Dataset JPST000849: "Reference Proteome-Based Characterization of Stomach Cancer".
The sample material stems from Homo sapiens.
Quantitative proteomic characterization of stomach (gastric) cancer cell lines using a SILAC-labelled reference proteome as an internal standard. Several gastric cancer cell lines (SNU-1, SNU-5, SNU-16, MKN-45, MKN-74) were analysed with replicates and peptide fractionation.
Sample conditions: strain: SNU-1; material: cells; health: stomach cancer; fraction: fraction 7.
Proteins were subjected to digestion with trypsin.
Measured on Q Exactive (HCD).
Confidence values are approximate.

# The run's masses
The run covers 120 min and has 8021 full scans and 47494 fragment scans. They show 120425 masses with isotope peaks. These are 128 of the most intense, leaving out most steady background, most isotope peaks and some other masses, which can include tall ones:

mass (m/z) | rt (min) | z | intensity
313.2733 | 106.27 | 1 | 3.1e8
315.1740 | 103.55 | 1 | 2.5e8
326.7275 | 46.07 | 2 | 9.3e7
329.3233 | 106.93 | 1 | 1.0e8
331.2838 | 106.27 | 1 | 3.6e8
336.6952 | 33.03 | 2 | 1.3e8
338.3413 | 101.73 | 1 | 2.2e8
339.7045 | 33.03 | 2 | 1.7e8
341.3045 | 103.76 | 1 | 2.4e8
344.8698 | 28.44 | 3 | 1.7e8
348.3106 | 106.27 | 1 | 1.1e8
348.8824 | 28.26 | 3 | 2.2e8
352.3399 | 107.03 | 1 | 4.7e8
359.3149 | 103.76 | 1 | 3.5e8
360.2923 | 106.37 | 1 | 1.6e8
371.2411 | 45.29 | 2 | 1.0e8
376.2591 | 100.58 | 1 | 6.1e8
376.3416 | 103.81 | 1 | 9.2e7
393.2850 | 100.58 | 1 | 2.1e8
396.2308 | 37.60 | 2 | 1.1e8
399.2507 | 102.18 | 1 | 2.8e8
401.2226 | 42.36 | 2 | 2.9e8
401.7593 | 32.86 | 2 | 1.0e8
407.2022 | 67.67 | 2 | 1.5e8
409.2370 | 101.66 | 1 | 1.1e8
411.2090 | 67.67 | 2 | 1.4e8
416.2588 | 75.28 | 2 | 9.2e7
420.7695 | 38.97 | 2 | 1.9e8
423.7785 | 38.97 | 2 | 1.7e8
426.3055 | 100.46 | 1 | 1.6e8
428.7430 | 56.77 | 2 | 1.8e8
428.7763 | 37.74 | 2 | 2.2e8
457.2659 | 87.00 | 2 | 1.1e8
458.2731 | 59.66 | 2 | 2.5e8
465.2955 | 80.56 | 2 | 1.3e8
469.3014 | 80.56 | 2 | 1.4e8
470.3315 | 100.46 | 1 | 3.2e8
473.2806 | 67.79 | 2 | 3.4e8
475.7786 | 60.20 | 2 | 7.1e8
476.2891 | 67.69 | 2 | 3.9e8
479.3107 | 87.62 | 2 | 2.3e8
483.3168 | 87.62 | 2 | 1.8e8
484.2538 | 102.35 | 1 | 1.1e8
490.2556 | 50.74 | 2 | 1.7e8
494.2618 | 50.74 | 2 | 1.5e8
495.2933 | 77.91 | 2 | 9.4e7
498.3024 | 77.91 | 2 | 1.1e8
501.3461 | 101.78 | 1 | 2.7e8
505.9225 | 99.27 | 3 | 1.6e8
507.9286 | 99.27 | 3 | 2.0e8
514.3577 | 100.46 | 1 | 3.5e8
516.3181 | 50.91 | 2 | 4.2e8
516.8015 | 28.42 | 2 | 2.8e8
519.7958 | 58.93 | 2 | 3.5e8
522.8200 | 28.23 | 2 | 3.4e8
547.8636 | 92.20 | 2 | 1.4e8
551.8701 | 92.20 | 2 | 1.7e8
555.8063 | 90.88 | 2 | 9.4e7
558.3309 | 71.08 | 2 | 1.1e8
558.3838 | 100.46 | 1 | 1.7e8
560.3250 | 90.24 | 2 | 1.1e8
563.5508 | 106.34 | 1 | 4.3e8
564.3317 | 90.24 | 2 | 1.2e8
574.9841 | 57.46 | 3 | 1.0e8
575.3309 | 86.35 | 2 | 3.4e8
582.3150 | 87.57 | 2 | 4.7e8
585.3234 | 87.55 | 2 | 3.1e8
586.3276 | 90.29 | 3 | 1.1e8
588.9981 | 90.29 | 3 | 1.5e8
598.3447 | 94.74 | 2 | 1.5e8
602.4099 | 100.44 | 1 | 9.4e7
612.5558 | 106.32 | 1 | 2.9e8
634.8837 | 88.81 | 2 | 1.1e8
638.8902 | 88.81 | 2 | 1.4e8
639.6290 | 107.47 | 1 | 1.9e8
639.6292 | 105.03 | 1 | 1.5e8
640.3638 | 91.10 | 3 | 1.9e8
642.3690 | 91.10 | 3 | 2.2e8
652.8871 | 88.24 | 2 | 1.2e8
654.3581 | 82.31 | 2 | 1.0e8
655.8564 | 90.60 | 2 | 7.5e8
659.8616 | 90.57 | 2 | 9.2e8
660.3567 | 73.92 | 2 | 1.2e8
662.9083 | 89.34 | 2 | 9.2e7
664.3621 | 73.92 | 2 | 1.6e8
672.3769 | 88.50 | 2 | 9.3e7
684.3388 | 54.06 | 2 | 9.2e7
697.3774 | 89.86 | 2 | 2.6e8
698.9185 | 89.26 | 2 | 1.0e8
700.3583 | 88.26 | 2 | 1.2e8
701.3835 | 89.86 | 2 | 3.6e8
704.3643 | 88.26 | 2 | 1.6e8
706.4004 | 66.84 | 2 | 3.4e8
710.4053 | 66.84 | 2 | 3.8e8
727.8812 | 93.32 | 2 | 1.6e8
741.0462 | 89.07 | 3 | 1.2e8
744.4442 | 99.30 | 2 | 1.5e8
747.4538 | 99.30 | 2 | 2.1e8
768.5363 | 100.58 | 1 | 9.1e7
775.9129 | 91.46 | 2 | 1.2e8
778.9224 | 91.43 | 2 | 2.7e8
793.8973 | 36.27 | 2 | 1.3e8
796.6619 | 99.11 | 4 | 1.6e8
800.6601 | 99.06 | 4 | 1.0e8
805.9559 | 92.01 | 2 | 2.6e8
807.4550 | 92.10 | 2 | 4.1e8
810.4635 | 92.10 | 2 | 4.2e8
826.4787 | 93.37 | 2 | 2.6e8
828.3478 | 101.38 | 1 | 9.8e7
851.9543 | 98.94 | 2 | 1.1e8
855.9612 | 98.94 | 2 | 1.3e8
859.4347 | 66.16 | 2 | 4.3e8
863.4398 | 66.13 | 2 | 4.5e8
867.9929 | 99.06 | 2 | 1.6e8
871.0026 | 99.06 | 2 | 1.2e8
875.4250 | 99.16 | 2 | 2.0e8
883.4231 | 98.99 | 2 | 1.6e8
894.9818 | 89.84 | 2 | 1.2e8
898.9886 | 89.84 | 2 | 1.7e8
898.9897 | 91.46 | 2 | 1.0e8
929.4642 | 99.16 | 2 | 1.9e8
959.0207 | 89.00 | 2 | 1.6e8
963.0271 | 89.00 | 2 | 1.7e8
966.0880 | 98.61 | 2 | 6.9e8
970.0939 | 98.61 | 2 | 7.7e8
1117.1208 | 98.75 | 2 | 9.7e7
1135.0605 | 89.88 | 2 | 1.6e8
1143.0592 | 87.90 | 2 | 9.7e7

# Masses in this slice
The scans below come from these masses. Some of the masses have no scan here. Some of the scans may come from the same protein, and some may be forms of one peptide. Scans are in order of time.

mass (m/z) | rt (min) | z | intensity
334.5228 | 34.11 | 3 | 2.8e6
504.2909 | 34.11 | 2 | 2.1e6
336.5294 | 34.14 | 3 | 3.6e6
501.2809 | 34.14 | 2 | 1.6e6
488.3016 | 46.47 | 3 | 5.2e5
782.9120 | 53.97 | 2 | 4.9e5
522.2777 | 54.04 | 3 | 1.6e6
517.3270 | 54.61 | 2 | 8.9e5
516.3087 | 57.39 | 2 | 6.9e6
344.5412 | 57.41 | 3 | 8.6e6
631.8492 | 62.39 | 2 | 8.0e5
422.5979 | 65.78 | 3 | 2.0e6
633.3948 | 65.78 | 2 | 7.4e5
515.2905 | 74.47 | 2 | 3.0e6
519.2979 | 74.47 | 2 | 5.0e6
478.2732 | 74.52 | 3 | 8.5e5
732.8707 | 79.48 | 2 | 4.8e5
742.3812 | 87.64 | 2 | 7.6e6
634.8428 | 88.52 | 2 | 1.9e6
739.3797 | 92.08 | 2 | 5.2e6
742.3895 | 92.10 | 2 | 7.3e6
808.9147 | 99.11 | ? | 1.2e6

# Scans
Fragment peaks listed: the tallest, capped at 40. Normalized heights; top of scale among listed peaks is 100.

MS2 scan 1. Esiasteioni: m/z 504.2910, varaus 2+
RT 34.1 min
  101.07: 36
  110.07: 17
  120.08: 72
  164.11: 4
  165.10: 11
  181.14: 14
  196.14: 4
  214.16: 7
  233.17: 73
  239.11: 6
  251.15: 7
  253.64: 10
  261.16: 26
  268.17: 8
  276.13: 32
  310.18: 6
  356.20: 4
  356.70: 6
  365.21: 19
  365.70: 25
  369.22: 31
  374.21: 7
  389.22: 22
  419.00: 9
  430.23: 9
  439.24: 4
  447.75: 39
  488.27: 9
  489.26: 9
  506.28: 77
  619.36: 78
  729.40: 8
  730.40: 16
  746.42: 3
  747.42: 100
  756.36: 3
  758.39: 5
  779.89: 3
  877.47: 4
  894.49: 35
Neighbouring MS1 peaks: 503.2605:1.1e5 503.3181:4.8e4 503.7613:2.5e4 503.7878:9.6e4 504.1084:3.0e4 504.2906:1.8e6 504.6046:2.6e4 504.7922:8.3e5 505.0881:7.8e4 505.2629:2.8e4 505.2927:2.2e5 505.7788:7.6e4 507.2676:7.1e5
First choice: IFQIHTSR[+6.0201], high
Labelled peaks: 101.07 imm(Q) | 110.07 imm(H) | 120.08 imm(F) | 164.11 y1-NH3 | 181.14 y1 | 233.17 a2 | 239.11 int. HT | 251.15 int. IH | 253.64 y4^2+ | 261.16 b2 | 268.17 y2 | 276.13 int. FQ | 310.18 y5^2+ | 365.21 y6-H2O^2+ | 365.70 y6-NH3^2+ | 369.22 y3 | 374.21 y6^2+ | 389.22 b3 | 439.24 y7-NH3^2+ | 447.75 y7^2+ | 488.27 y4-H2O | 489.26 y4-NH3 | 506.28 y4 | 619.36 y5 | 729.40 y6-H2O | 730.40 y6-NH3 | 747.42 y6 | 877.47 y7-NH3 | 894.49 y7

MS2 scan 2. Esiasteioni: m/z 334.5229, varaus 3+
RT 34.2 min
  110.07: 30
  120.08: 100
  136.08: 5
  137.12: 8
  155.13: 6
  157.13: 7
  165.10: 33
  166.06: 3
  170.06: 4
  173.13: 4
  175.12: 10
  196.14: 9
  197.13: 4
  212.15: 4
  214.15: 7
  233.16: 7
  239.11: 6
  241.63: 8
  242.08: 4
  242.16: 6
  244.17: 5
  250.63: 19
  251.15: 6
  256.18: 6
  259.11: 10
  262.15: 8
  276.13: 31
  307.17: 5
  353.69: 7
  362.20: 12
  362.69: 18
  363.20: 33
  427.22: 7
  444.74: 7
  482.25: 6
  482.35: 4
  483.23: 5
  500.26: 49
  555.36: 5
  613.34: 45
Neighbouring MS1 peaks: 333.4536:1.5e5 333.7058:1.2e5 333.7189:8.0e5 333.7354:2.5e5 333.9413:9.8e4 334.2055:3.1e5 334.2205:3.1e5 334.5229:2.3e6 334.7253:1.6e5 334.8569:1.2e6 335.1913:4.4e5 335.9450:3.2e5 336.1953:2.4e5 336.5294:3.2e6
Against scan 1, this peptide measures about 6.02 Da lighter. Shifted by that mass, divided by the ion's charge: that scan's y1 to 175.12, y2 to 262.15, y3 to 363.20, y4 to 500.26, y4^2+ to 250.63.
First choice: IFQIHTSR, high
Labelled peaks: 110.07 imm(H) | 120.08 imm(F) | 175.12 y1 | 233.16 a2 | 239.11 int. HT | 241.63 y4-H2O^2+ | 250.63 y4^2+ | 262.15 y2 | 276.13 int. FQ | 307.17 y5^2+ | 362.20 b6-NH3^2+ | 362.69 y6-NH3^2+ | 363.20 y3 | 444.74 y7^2+ | 482.25 y4-H2O | 483.23 y4-NH3 | 500.26 y4 | 613.34 y5

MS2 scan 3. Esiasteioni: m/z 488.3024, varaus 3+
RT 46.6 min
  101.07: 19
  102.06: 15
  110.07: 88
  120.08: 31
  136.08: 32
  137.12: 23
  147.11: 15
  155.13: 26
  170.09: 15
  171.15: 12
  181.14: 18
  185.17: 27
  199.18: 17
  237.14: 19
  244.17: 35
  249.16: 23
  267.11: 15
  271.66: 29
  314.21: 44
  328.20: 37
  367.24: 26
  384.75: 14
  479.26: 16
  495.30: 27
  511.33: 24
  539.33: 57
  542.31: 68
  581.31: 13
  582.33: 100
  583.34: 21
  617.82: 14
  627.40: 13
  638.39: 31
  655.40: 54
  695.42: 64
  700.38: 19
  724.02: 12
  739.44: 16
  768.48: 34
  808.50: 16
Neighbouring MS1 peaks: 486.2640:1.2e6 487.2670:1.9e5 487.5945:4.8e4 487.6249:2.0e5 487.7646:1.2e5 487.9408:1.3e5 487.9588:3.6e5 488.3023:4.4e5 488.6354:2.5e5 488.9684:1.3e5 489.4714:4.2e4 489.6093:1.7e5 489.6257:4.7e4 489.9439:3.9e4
First choice: LR[+6.0201]HEILLSQSVR[+6.0201], high
Labelled peaks: 101.07 imm(Q) | 102.06 imm(E) | 110.07 imm(H) | 181.14 y1 | 267.11 int. HE | 271.66 b4^2+ | 314.21 int. LLS | 328.20 b5^2+ | 367.24 y3 | 384.75 b6^2+ | 495.30 y4 | 542.31 b4 | 582.33 y5 | 583.34 b10-H2O^2+ | 627.40 a5 | 655.40 b5 | 695.42 y6 | 808.50 y7

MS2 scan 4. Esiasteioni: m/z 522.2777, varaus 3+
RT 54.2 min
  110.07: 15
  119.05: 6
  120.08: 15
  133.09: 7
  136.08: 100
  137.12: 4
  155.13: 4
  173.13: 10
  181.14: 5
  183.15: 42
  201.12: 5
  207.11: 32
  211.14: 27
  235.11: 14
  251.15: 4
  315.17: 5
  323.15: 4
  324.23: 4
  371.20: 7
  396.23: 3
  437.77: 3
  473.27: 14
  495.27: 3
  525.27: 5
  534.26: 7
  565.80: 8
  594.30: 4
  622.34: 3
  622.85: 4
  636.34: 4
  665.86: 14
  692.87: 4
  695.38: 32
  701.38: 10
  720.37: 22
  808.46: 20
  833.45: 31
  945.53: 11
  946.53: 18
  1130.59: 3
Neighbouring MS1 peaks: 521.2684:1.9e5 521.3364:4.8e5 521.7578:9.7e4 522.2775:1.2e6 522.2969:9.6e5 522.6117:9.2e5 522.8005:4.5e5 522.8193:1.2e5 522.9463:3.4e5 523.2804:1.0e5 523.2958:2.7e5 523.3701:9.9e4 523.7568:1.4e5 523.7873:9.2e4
First choice: YASINAHLGIEQSR[+6.0201], high
Labelled peaks: 110.07 imm(H) | 136.08 imm(Y) | 173.13 int. SI-CO | 181.14 y1 | 201.12 int. SI | 207.11 a2 | 235.11 b2 | 251.15 int. HL | 315.17 int. SIN | 323.15 int. NAH | 396.23 y3 | 473.27 y8^2+ | 525.27 y4 | 565.80 y10^2+ | 622.34 y11^2+ | 622.85 y11^2+ 13C | 665.86 y12^2+ | 692.87 y13-NH3^2+ | 695.38 y6 | 701.38 y13^2+ | 808.46 y7 | 945.53 y8

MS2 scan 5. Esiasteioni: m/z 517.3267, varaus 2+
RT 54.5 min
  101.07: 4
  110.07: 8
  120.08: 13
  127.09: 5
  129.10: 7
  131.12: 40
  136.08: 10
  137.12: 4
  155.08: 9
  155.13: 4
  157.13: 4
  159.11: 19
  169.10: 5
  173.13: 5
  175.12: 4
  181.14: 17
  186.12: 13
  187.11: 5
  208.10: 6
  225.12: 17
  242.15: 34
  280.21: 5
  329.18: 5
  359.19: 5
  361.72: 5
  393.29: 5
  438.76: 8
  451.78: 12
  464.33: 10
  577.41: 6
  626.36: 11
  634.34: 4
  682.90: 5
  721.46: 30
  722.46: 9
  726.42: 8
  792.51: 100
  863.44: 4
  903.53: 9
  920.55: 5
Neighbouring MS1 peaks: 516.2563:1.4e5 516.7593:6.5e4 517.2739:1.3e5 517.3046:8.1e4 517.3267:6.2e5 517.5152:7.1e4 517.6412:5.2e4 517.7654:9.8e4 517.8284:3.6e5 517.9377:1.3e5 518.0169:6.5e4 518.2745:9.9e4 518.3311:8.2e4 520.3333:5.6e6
First choice: LQAGSIAIVR[+6.0201], high
Labelled peaks: 101.07 imm(Q) | 181.14 y1 | 225.12 b2-NH3 | 242.15 b2 | 280.21 y2 | 329.18 int. AGSI | 393.29 y3 | 451.78 y9-H2O^2+ | 464.33 y4 | 577.41 y5 | 721.46 y7 | 792.51 y8 | 903.53 y9-NH3

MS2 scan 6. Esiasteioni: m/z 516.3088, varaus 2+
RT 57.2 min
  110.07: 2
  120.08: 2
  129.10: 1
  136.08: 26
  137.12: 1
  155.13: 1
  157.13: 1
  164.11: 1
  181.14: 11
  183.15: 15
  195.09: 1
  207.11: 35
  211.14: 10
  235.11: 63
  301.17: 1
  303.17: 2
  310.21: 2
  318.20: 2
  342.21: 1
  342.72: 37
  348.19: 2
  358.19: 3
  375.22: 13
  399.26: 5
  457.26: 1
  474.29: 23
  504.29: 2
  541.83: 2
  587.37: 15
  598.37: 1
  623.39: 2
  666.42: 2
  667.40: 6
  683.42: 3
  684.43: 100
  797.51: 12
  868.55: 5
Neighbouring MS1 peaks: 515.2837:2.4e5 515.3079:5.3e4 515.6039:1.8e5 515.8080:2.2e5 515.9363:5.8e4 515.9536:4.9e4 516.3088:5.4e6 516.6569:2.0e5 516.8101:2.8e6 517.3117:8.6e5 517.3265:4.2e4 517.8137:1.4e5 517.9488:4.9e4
First choice: YALPLVGHR[+6.0201], high
Labelled peaks: 110.07 imm(H) | 136.08 imm(Y) | 164.11 y1-NH3 | 181.14 y1 | 183.15 int. LP-CO | 195.09 int. GH | 207.11 a2 | 211.14 int. LP | 235.11 b2 | 301.17 y2-NH3 | 310.21 int. PLV | 318.20 y2 | 342.72 y6^2+ | 348.19 b3 | 358.19 y3-NH3 | 375.22 y3 | 399.26 y7^2+ | 457.26 y4-NH3 | 474.29 y4 | 504.29 int. PLVGH | 587.37 y5 | 667.40 y6-NH3 | 684.43 y6 | 797.51 y7 | 868.55 y8

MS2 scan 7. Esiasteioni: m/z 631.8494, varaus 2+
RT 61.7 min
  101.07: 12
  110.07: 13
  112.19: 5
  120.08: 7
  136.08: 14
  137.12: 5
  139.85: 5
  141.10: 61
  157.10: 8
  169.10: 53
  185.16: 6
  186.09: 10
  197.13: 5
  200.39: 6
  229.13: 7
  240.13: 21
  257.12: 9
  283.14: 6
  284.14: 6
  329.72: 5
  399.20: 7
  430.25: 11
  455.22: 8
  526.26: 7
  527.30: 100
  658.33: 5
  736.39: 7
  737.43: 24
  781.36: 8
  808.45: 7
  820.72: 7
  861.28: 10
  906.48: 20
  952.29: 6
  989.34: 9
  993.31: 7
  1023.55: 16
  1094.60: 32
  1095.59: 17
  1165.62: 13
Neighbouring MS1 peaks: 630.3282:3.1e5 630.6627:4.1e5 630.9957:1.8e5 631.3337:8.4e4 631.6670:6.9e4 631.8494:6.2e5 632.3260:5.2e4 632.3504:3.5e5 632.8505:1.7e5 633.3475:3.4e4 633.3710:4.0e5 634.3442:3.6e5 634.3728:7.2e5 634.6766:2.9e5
First choice: PAAGGTAPLPPWK, high
Labelled peaks: 141.10 a2 | 169.10 b2 | 186.09 int. AGG | 240.13 b3 | 257.12 int. AAGG | 284.14 int. PW | 430.25 y3 | 455.22 b6 | 526.26 b7 | 527.30 y4 | 736.39 b9 | 737.43 y6 | 1023.55 y10 | 1094.60 y11 | 1165.62 y12

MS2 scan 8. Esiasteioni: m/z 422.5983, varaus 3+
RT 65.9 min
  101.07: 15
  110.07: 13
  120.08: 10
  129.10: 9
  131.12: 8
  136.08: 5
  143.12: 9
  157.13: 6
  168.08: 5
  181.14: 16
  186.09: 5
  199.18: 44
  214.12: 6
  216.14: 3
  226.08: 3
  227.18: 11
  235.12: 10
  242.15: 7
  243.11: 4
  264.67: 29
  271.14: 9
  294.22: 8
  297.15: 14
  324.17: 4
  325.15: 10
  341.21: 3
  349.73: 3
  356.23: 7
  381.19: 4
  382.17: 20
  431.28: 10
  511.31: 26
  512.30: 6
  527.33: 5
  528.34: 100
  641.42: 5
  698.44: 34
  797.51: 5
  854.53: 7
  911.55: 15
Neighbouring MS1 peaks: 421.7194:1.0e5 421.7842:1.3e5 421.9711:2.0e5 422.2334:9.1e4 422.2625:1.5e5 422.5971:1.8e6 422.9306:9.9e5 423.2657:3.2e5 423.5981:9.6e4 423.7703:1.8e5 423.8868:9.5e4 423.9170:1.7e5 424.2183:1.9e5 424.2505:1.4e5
First choice: ILQGGVGIPHIR[+6.0201], high
Labelled peaks: 101.07 imm(Q) | 110.07 imm(H) | 181.14 y1 | 186.09 int. QG | 199.18 a2 | 214.12 int. GGV | 216.14 y3^2+ | 227.18 b2 | 235.12 int. PH | 242.15 int. LQ | 243.11 int. QGG | 264.67 y4^2+ | 271.14 int. GGVG | 294.22 y2 | 349.73 y6^2+ | 431.28 y3 | 511.31 y4-NH3 | 528.34 y4 | 641.42 y5 | 698.44 y6 | 797.51 y7 | 854.53 y8 | 911.55 y9

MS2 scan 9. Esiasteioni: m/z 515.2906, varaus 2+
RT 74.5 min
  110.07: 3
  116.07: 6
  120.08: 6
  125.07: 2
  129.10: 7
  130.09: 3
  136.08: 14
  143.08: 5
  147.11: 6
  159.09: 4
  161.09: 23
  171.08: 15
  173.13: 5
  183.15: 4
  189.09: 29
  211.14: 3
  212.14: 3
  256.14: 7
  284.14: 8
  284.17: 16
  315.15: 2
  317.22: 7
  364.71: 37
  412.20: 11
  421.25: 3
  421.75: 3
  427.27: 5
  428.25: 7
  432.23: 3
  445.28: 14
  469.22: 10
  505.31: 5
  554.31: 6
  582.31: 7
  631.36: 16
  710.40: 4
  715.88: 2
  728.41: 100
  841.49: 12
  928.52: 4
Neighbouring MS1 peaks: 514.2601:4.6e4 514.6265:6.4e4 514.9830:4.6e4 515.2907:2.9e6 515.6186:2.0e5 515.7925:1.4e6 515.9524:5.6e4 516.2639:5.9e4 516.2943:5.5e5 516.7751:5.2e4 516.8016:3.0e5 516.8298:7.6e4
First choice: TSLPWQGLK, high
Labelled peaks: 129.10 y1-H2O | 130.09 y1-NH3 | 147.11 y1 | 159.09 imm(W) | 161.09 a2 | 171.08 b2-H2O | 183.15 int. LP-CO | 189.09 b2 | 211.14 int. LP | 256.14 int. PW-CO | 284.14 int. PW | 315.15 int. WQ | 317.22 y3 | 364.71 y6^2+ | 412.20 int. PWQ | 421.25 y7^2+ | 421.75 y7^2+ 13C | 427.27 y4-H2O | 428.25 y4-NH3 | 445.28 y4 | 469.22 int. PWQG | 582.31 int. PWQGL | 631.36 y5 | 728.41 y6 | 841.49 y7 | 928.52 y8

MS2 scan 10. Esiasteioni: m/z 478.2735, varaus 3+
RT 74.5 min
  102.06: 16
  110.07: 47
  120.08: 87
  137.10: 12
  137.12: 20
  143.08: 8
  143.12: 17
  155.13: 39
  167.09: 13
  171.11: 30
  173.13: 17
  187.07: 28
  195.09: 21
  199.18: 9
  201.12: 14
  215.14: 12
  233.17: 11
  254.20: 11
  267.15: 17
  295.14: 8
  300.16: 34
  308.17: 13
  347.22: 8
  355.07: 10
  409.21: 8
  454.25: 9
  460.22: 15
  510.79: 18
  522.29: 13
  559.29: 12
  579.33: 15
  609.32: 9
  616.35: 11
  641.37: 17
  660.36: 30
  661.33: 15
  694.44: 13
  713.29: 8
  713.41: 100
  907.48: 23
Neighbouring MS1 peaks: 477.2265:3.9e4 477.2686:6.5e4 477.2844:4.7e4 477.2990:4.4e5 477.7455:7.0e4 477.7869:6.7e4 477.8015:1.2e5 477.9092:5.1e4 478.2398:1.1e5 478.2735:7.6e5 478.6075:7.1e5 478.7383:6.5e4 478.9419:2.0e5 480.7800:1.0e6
First choice: LGELLGHPSFQVK[+8.0142], high
Labelled peaks: 102.06 imm(E) | 110.07 imm(H) | 120.08 imm(F) | 137.12 y1-H2O | 143.12 a2 | 155.13 y1 | 167.09 int. GH-CO | 171.11 b2 | 187.07 int. GE | 195.09 int. GH | 254.20 y2 | 300.16 b3 | 308.17 int. LGH | 454.25 y8^2+ | 460.22 int. PSFQ | 510.79 y9^2+ | 559.29 int. PSFQV | 616.35 y5 | 660.36 y12^2+ | 713.41 y6 | 907.48 y8

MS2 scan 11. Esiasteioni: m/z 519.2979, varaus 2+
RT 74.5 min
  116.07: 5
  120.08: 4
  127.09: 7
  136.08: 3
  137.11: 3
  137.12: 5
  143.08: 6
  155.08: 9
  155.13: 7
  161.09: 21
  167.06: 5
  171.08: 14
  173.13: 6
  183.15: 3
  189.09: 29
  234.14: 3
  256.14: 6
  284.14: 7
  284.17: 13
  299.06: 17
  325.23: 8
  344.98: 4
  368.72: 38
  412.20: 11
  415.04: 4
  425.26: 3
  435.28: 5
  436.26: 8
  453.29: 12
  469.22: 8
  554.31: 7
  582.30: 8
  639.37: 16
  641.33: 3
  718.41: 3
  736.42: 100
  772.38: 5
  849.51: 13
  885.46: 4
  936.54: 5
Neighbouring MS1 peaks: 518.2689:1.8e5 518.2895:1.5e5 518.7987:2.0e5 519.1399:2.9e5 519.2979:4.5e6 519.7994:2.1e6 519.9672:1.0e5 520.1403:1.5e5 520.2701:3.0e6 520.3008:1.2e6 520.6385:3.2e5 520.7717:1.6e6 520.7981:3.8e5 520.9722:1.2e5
Against scan 9, this peptide measures about 8.01 Da heavier. The peaks in common include scan 9's b2. Moved by the same mass: that scan's y1 to 155.13, y3 to 325.23, y4 to 453.29, y5 to 639.37, y6 to 736.42.
First choice: TSLPWQGLK[+8.0142], high
Labelled peaks: 137.12 y1-H2O | 155.13 y1 | 161.09 a2 | 171.08 b2-H2O | 189.09 b2 | 256.14 int. PW-CO | 284.14 int. PW | 325.23 y3 | 368.72 y6^2+ | 412.20 int. PWQ | 425.26 y7^2+ | 435.28 y4-H2O | 436.26 y4-NH3 | 453.29 y4 | 469.22 int. PWQG | 582.30 int. PWQGL | 639.37 y5 | 736.42 y6 | 849.51 y7 | 936.54 y8

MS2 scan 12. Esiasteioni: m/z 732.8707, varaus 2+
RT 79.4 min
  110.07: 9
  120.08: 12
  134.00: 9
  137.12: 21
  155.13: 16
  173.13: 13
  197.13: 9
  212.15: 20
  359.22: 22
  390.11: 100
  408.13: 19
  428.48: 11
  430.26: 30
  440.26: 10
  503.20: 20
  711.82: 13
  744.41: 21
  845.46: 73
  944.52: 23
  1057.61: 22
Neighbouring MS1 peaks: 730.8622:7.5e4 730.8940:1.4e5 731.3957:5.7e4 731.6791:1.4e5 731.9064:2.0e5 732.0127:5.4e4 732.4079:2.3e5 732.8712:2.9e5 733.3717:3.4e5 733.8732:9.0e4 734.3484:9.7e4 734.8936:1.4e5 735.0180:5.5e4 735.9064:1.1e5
First choice: EMM[+15.9949]LVTSGAVAFGK[+8.0142], fairly high; else EM[+15.9949]MLVTSGAVAFGK[+8.0142], very low
The doubt is over which residue is modified.
Labelled peaks, taking the likeliest candidate: 120.08 imm(F) | 137.12 y1-H2O | 155.13 y1 | 212.15 y2 | 359.22 y3 | 390.11 b3-H2O | 408.13 b3 | 430.26 y4 | 503.20 b4-H2O | 744.41 y8 | 845.46 y9 | 944.52 y10 | 1057.61 y11

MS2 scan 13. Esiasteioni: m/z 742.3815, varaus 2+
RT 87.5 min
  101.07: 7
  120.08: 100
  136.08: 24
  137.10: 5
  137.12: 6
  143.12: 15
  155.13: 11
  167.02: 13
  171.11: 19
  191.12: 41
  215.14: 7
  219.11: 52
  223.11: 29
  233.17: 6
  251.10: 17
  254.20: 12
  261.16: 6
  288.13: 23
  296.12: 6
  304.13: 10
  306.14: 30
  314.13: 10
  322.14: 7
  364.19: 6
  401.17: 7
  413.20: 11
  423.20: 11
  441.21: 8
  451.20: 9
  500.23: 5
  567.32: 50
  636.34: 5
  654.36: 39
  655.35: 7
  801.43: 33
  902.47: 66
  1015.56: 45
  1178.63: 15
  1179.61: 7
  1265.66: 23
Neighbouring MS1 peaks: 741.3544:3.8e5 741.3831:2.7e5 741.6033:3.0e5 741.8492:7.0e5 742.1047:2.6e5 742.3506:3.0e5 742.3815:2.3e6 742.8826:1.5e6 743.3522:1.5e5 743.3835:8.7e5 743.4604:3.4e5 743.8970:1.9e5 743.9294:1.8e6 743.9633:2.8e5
First choice: FASYLTFSPSEVK[+8.0142], high
Labelled peaks: 120.08 imm(F) | 136.08 imm(Y) | 137.12 y1-H2O | 155.13 y1 | 191.12 a2 | 215.14 int. LT | 219.11 b2 | 223.11 int. SY-CO | 251.10 int. SY | 254.20 y2 | 288.13 b3-H2O | 296.12 int. PSE-H2O | 304.13 int. ASY-H2O | 306.14 b3 | 314.13 int. PSE | 322.14 int. ASY | 364.19 int. SYL | 401.17 int. SPSE | 413.20 int. PSEV | 451.20 b4-H2O | 567.32 y5 | 636.34 y6-H2O | 654.36 y6 | 801.43 y7 | 902.47 y8 | 1015.56 y9 | 1178.63 y10 | 1265.66 y11

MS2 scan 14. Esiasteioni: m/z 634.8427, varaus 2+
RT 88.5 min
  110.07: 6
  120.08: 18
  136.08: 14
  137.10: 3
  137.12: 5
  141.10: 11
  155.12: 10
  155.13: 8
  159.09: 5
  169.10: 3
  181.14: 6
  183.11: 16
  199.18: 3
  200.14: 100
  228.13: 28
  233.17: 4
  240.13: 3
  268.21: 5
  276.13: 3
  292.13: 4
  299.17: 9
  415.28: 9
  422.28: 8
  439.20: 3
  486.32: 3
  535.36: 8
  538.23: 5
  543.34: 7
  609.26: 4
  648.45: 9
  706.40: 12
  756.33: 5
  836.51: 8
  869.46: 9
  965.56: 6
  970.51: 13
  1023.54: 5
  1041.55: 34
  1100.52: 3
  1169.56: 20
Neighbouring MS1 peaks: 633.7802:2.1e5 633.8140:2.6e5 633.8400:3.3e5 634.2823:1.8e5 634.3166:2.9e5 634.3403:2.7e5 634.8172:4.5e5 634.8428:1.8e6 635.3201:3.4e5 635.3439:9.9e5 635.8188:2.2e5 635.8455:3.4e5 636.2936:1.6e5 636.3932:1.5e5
First choice: NIATYYGAFIK[+8.0142], high
Labelled peaks: 120.08 imm(F) | 136.08 imm(Y) | 137.12 y1-H2O | 155.13 y1 | 200.14 a2 | 228.13 b2 | 268.21 y2 | 276.13 int. GAF | 292.13 int. YGA | 299.17 b3 | 415.28 y3 | 439.20 int. YGAF | 486.32 y4 | 543.34 y5 | 706.40 y6 | 869.46 y7 | 970.51 y8 | 1023.54 y9-H2O | 1041.55 y9

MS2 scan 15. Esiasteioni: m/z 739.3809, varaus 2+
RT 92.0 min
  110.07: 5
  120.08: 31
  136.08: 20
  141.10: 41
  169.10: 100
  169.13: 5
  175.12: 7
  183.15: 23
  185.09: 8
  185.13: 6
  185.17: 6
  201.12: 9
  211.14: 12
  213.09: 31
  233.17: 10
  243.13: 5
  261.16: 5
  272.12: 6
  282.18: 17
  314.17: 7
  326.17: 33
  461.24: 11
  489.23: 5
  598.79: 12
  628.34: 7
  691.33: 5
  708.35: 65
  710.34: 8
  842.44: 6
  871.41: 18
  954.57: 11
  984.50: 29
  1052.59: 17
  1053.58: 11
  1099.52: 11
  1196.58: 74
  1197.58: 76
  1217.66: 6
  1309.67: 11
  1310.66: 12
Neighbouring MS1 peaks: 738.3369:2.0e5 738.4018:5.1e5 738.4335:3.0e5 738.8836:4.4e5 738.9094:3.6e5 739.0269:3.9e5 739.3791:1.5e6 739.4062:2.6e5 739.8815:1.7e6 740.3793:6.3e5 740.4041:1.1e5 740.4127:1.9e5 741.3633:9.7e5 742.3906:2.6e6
First choice: APLPDLYPFGTMR, high
Labelled peaks: 120.08 imm(F) | 136.08 imm(Y) | 141.10 a2 | 169.10 b2 | 175.12 y1 | 183.15 int. PL-CO | 185.09 int. PD-CO | 211.14 int. PL | 213.09 int. PD | 282.18 b3 | 326.17 int. LPD | 489.23 int. PDLY | 598.79 y10^2+ | 691.33 y6-NH3 | 708.35 y6 | 871.41 y7 | 984.50 y8 | 1099.52 y9 | 1196.58 y10 | 1197.58 y10 13C | 1309.67 y11 | 1310.66 y11 13C

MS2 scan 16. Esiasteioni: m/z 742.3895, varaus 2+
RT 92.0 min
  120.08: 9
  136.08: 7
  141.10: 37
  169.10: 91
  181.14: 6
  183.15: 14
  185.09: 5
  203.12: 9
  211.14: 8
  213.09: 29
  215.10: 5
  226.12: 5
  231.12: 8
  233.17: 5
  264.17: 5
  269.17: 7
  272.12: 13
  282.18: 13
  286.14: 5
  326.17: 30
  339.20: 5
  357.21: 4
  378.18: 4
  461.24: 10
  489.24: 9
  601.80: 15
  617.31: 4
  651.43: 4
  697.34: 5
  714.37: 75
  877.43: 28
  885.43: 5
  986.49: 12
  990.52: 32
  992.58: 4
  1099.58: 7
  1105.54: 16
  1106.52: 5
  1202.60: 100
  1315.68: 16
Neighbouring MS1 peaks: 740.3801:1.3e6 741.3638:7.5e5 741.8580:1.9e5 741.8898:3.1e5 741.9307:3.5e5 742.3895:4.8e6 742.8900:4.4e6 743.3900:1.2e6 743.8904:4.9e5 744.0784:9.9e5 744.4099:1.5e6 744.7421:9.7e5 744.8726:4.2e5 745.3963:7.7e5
Against scan 15, this peptide measures about 6.02 Da heavier. Shared peaks include that scan's b2 and b3. Shifted by that mass: scan 15's y1 to 181.14, y6 to 714.37, y7 to 877.43, y8 to 990.52, y9 to 1105.54.
First choice: APLPDLYPFGTMR[+6.0201], high
Labelled peaks: 120.08 imm(F) | 136.08 imm(Y) | 141.10 a2 | 169.10 b2 | 181.14 y1 | 183.15 int. PL-CO | 185.09 int. PD-CO | 211.14 int. PL | 213.09 int. PD | 264.17 b3-H2O | 282.18 b3 | 326.17 int. LPD | 489.24 int. PDLY | 601.80 y10^2+ | 617.31 y5 | 697.34 y6-NH3 | 714.37 y6 | 877.43 y7 | 990.52 y8 | 1105.54 y9 | 1202.60 y10 | 1315.68 y11

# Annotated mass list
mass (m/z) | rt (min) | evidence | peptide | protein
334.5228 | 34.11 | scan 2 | IFQIHTSR | PSMC1
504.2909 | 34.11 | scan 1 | IFQIHTSR[+6.0201] | PSMC1
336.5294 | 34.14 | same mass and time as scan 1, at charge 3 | IFQIHTSR[+6.0201] | PSMC1
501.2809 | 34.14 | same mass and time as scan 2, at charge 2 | IFQIHTSR | PSMC1
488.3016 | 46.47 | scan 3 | LR[+6.0201]HEILLSQSVR[+6.0201] | ALDH18A1
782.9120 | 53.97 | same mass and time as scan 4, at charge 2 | YASINAHLGIEQSR[+6.0201] | CSNK1A1 (or a close relative)
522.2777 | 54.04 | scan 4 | YASINAHLGIEQSR[+6.0201] | CSNK1A1 (or a close relative)
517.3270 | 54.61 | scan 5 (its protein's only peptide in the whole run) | LQAGSIAIVR[+6.0201] | MLKL (rests on one peptide)
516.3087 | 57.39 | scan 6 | YALPLVGHR[+6.0201] | PDIA4
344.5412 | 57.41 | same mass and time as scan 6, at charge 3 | YALPLVGHR[+6.0201] | PDIA4
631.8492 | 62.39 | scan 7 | PAAGGTAPLPPWK | ZYX
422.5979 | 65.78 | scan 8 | ILQGGVGIPHIR[+6.0201] | CSNK1A1
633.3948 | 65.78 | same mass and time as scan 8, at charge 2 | ILQGGVGIPHIR[+6.0201] | CSNK1A1
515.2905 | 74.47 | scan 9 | TSLPWQGLK | CSNK1A1
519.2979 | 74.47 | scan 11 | TSLPWQGLK[+8.0142] | CSNK1A1
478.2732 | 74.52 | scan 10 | LGELLGHPSFQVK[+8.0142] | NOC4L
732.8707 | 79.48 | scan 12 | EMM[+15.9949]LVTSGAVAFGK[+8.0142] (site uncertain) | ALDH18A1
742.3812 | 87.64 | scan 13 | FASYLTFSPSEVK[+8.0142] | ALDH18A1
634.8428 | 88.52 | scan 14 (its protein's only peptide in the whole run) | NIATYYGAFIK[+8.0142] | MINK1 (or a close relative) (rests on one peptide)
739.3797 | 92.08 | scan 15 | APLPDLYPFGTMR | DDX17
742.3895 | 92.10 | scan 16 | APLPDLYPFGTMR[+6.0201] | DDX17
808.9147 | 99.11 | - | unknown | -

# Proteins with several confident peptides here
- Scans 3, 12 and 13: 3 peptides of Delta-1-pyrroline-5-carboxylate synthase (ALDH18A1, P54886). These scans cover residues 111-124, 127-138 and 650-662 of its 795 residues.
- Scans 4, 8, 9 and 11: 3 peptides of Casein kinase I isoform alpha (CSNK1A1, P48729). These scans cover residues 66-77, 187-200 and 217-225 of its 337 residues. 1 of the peptides could also come from a close relative.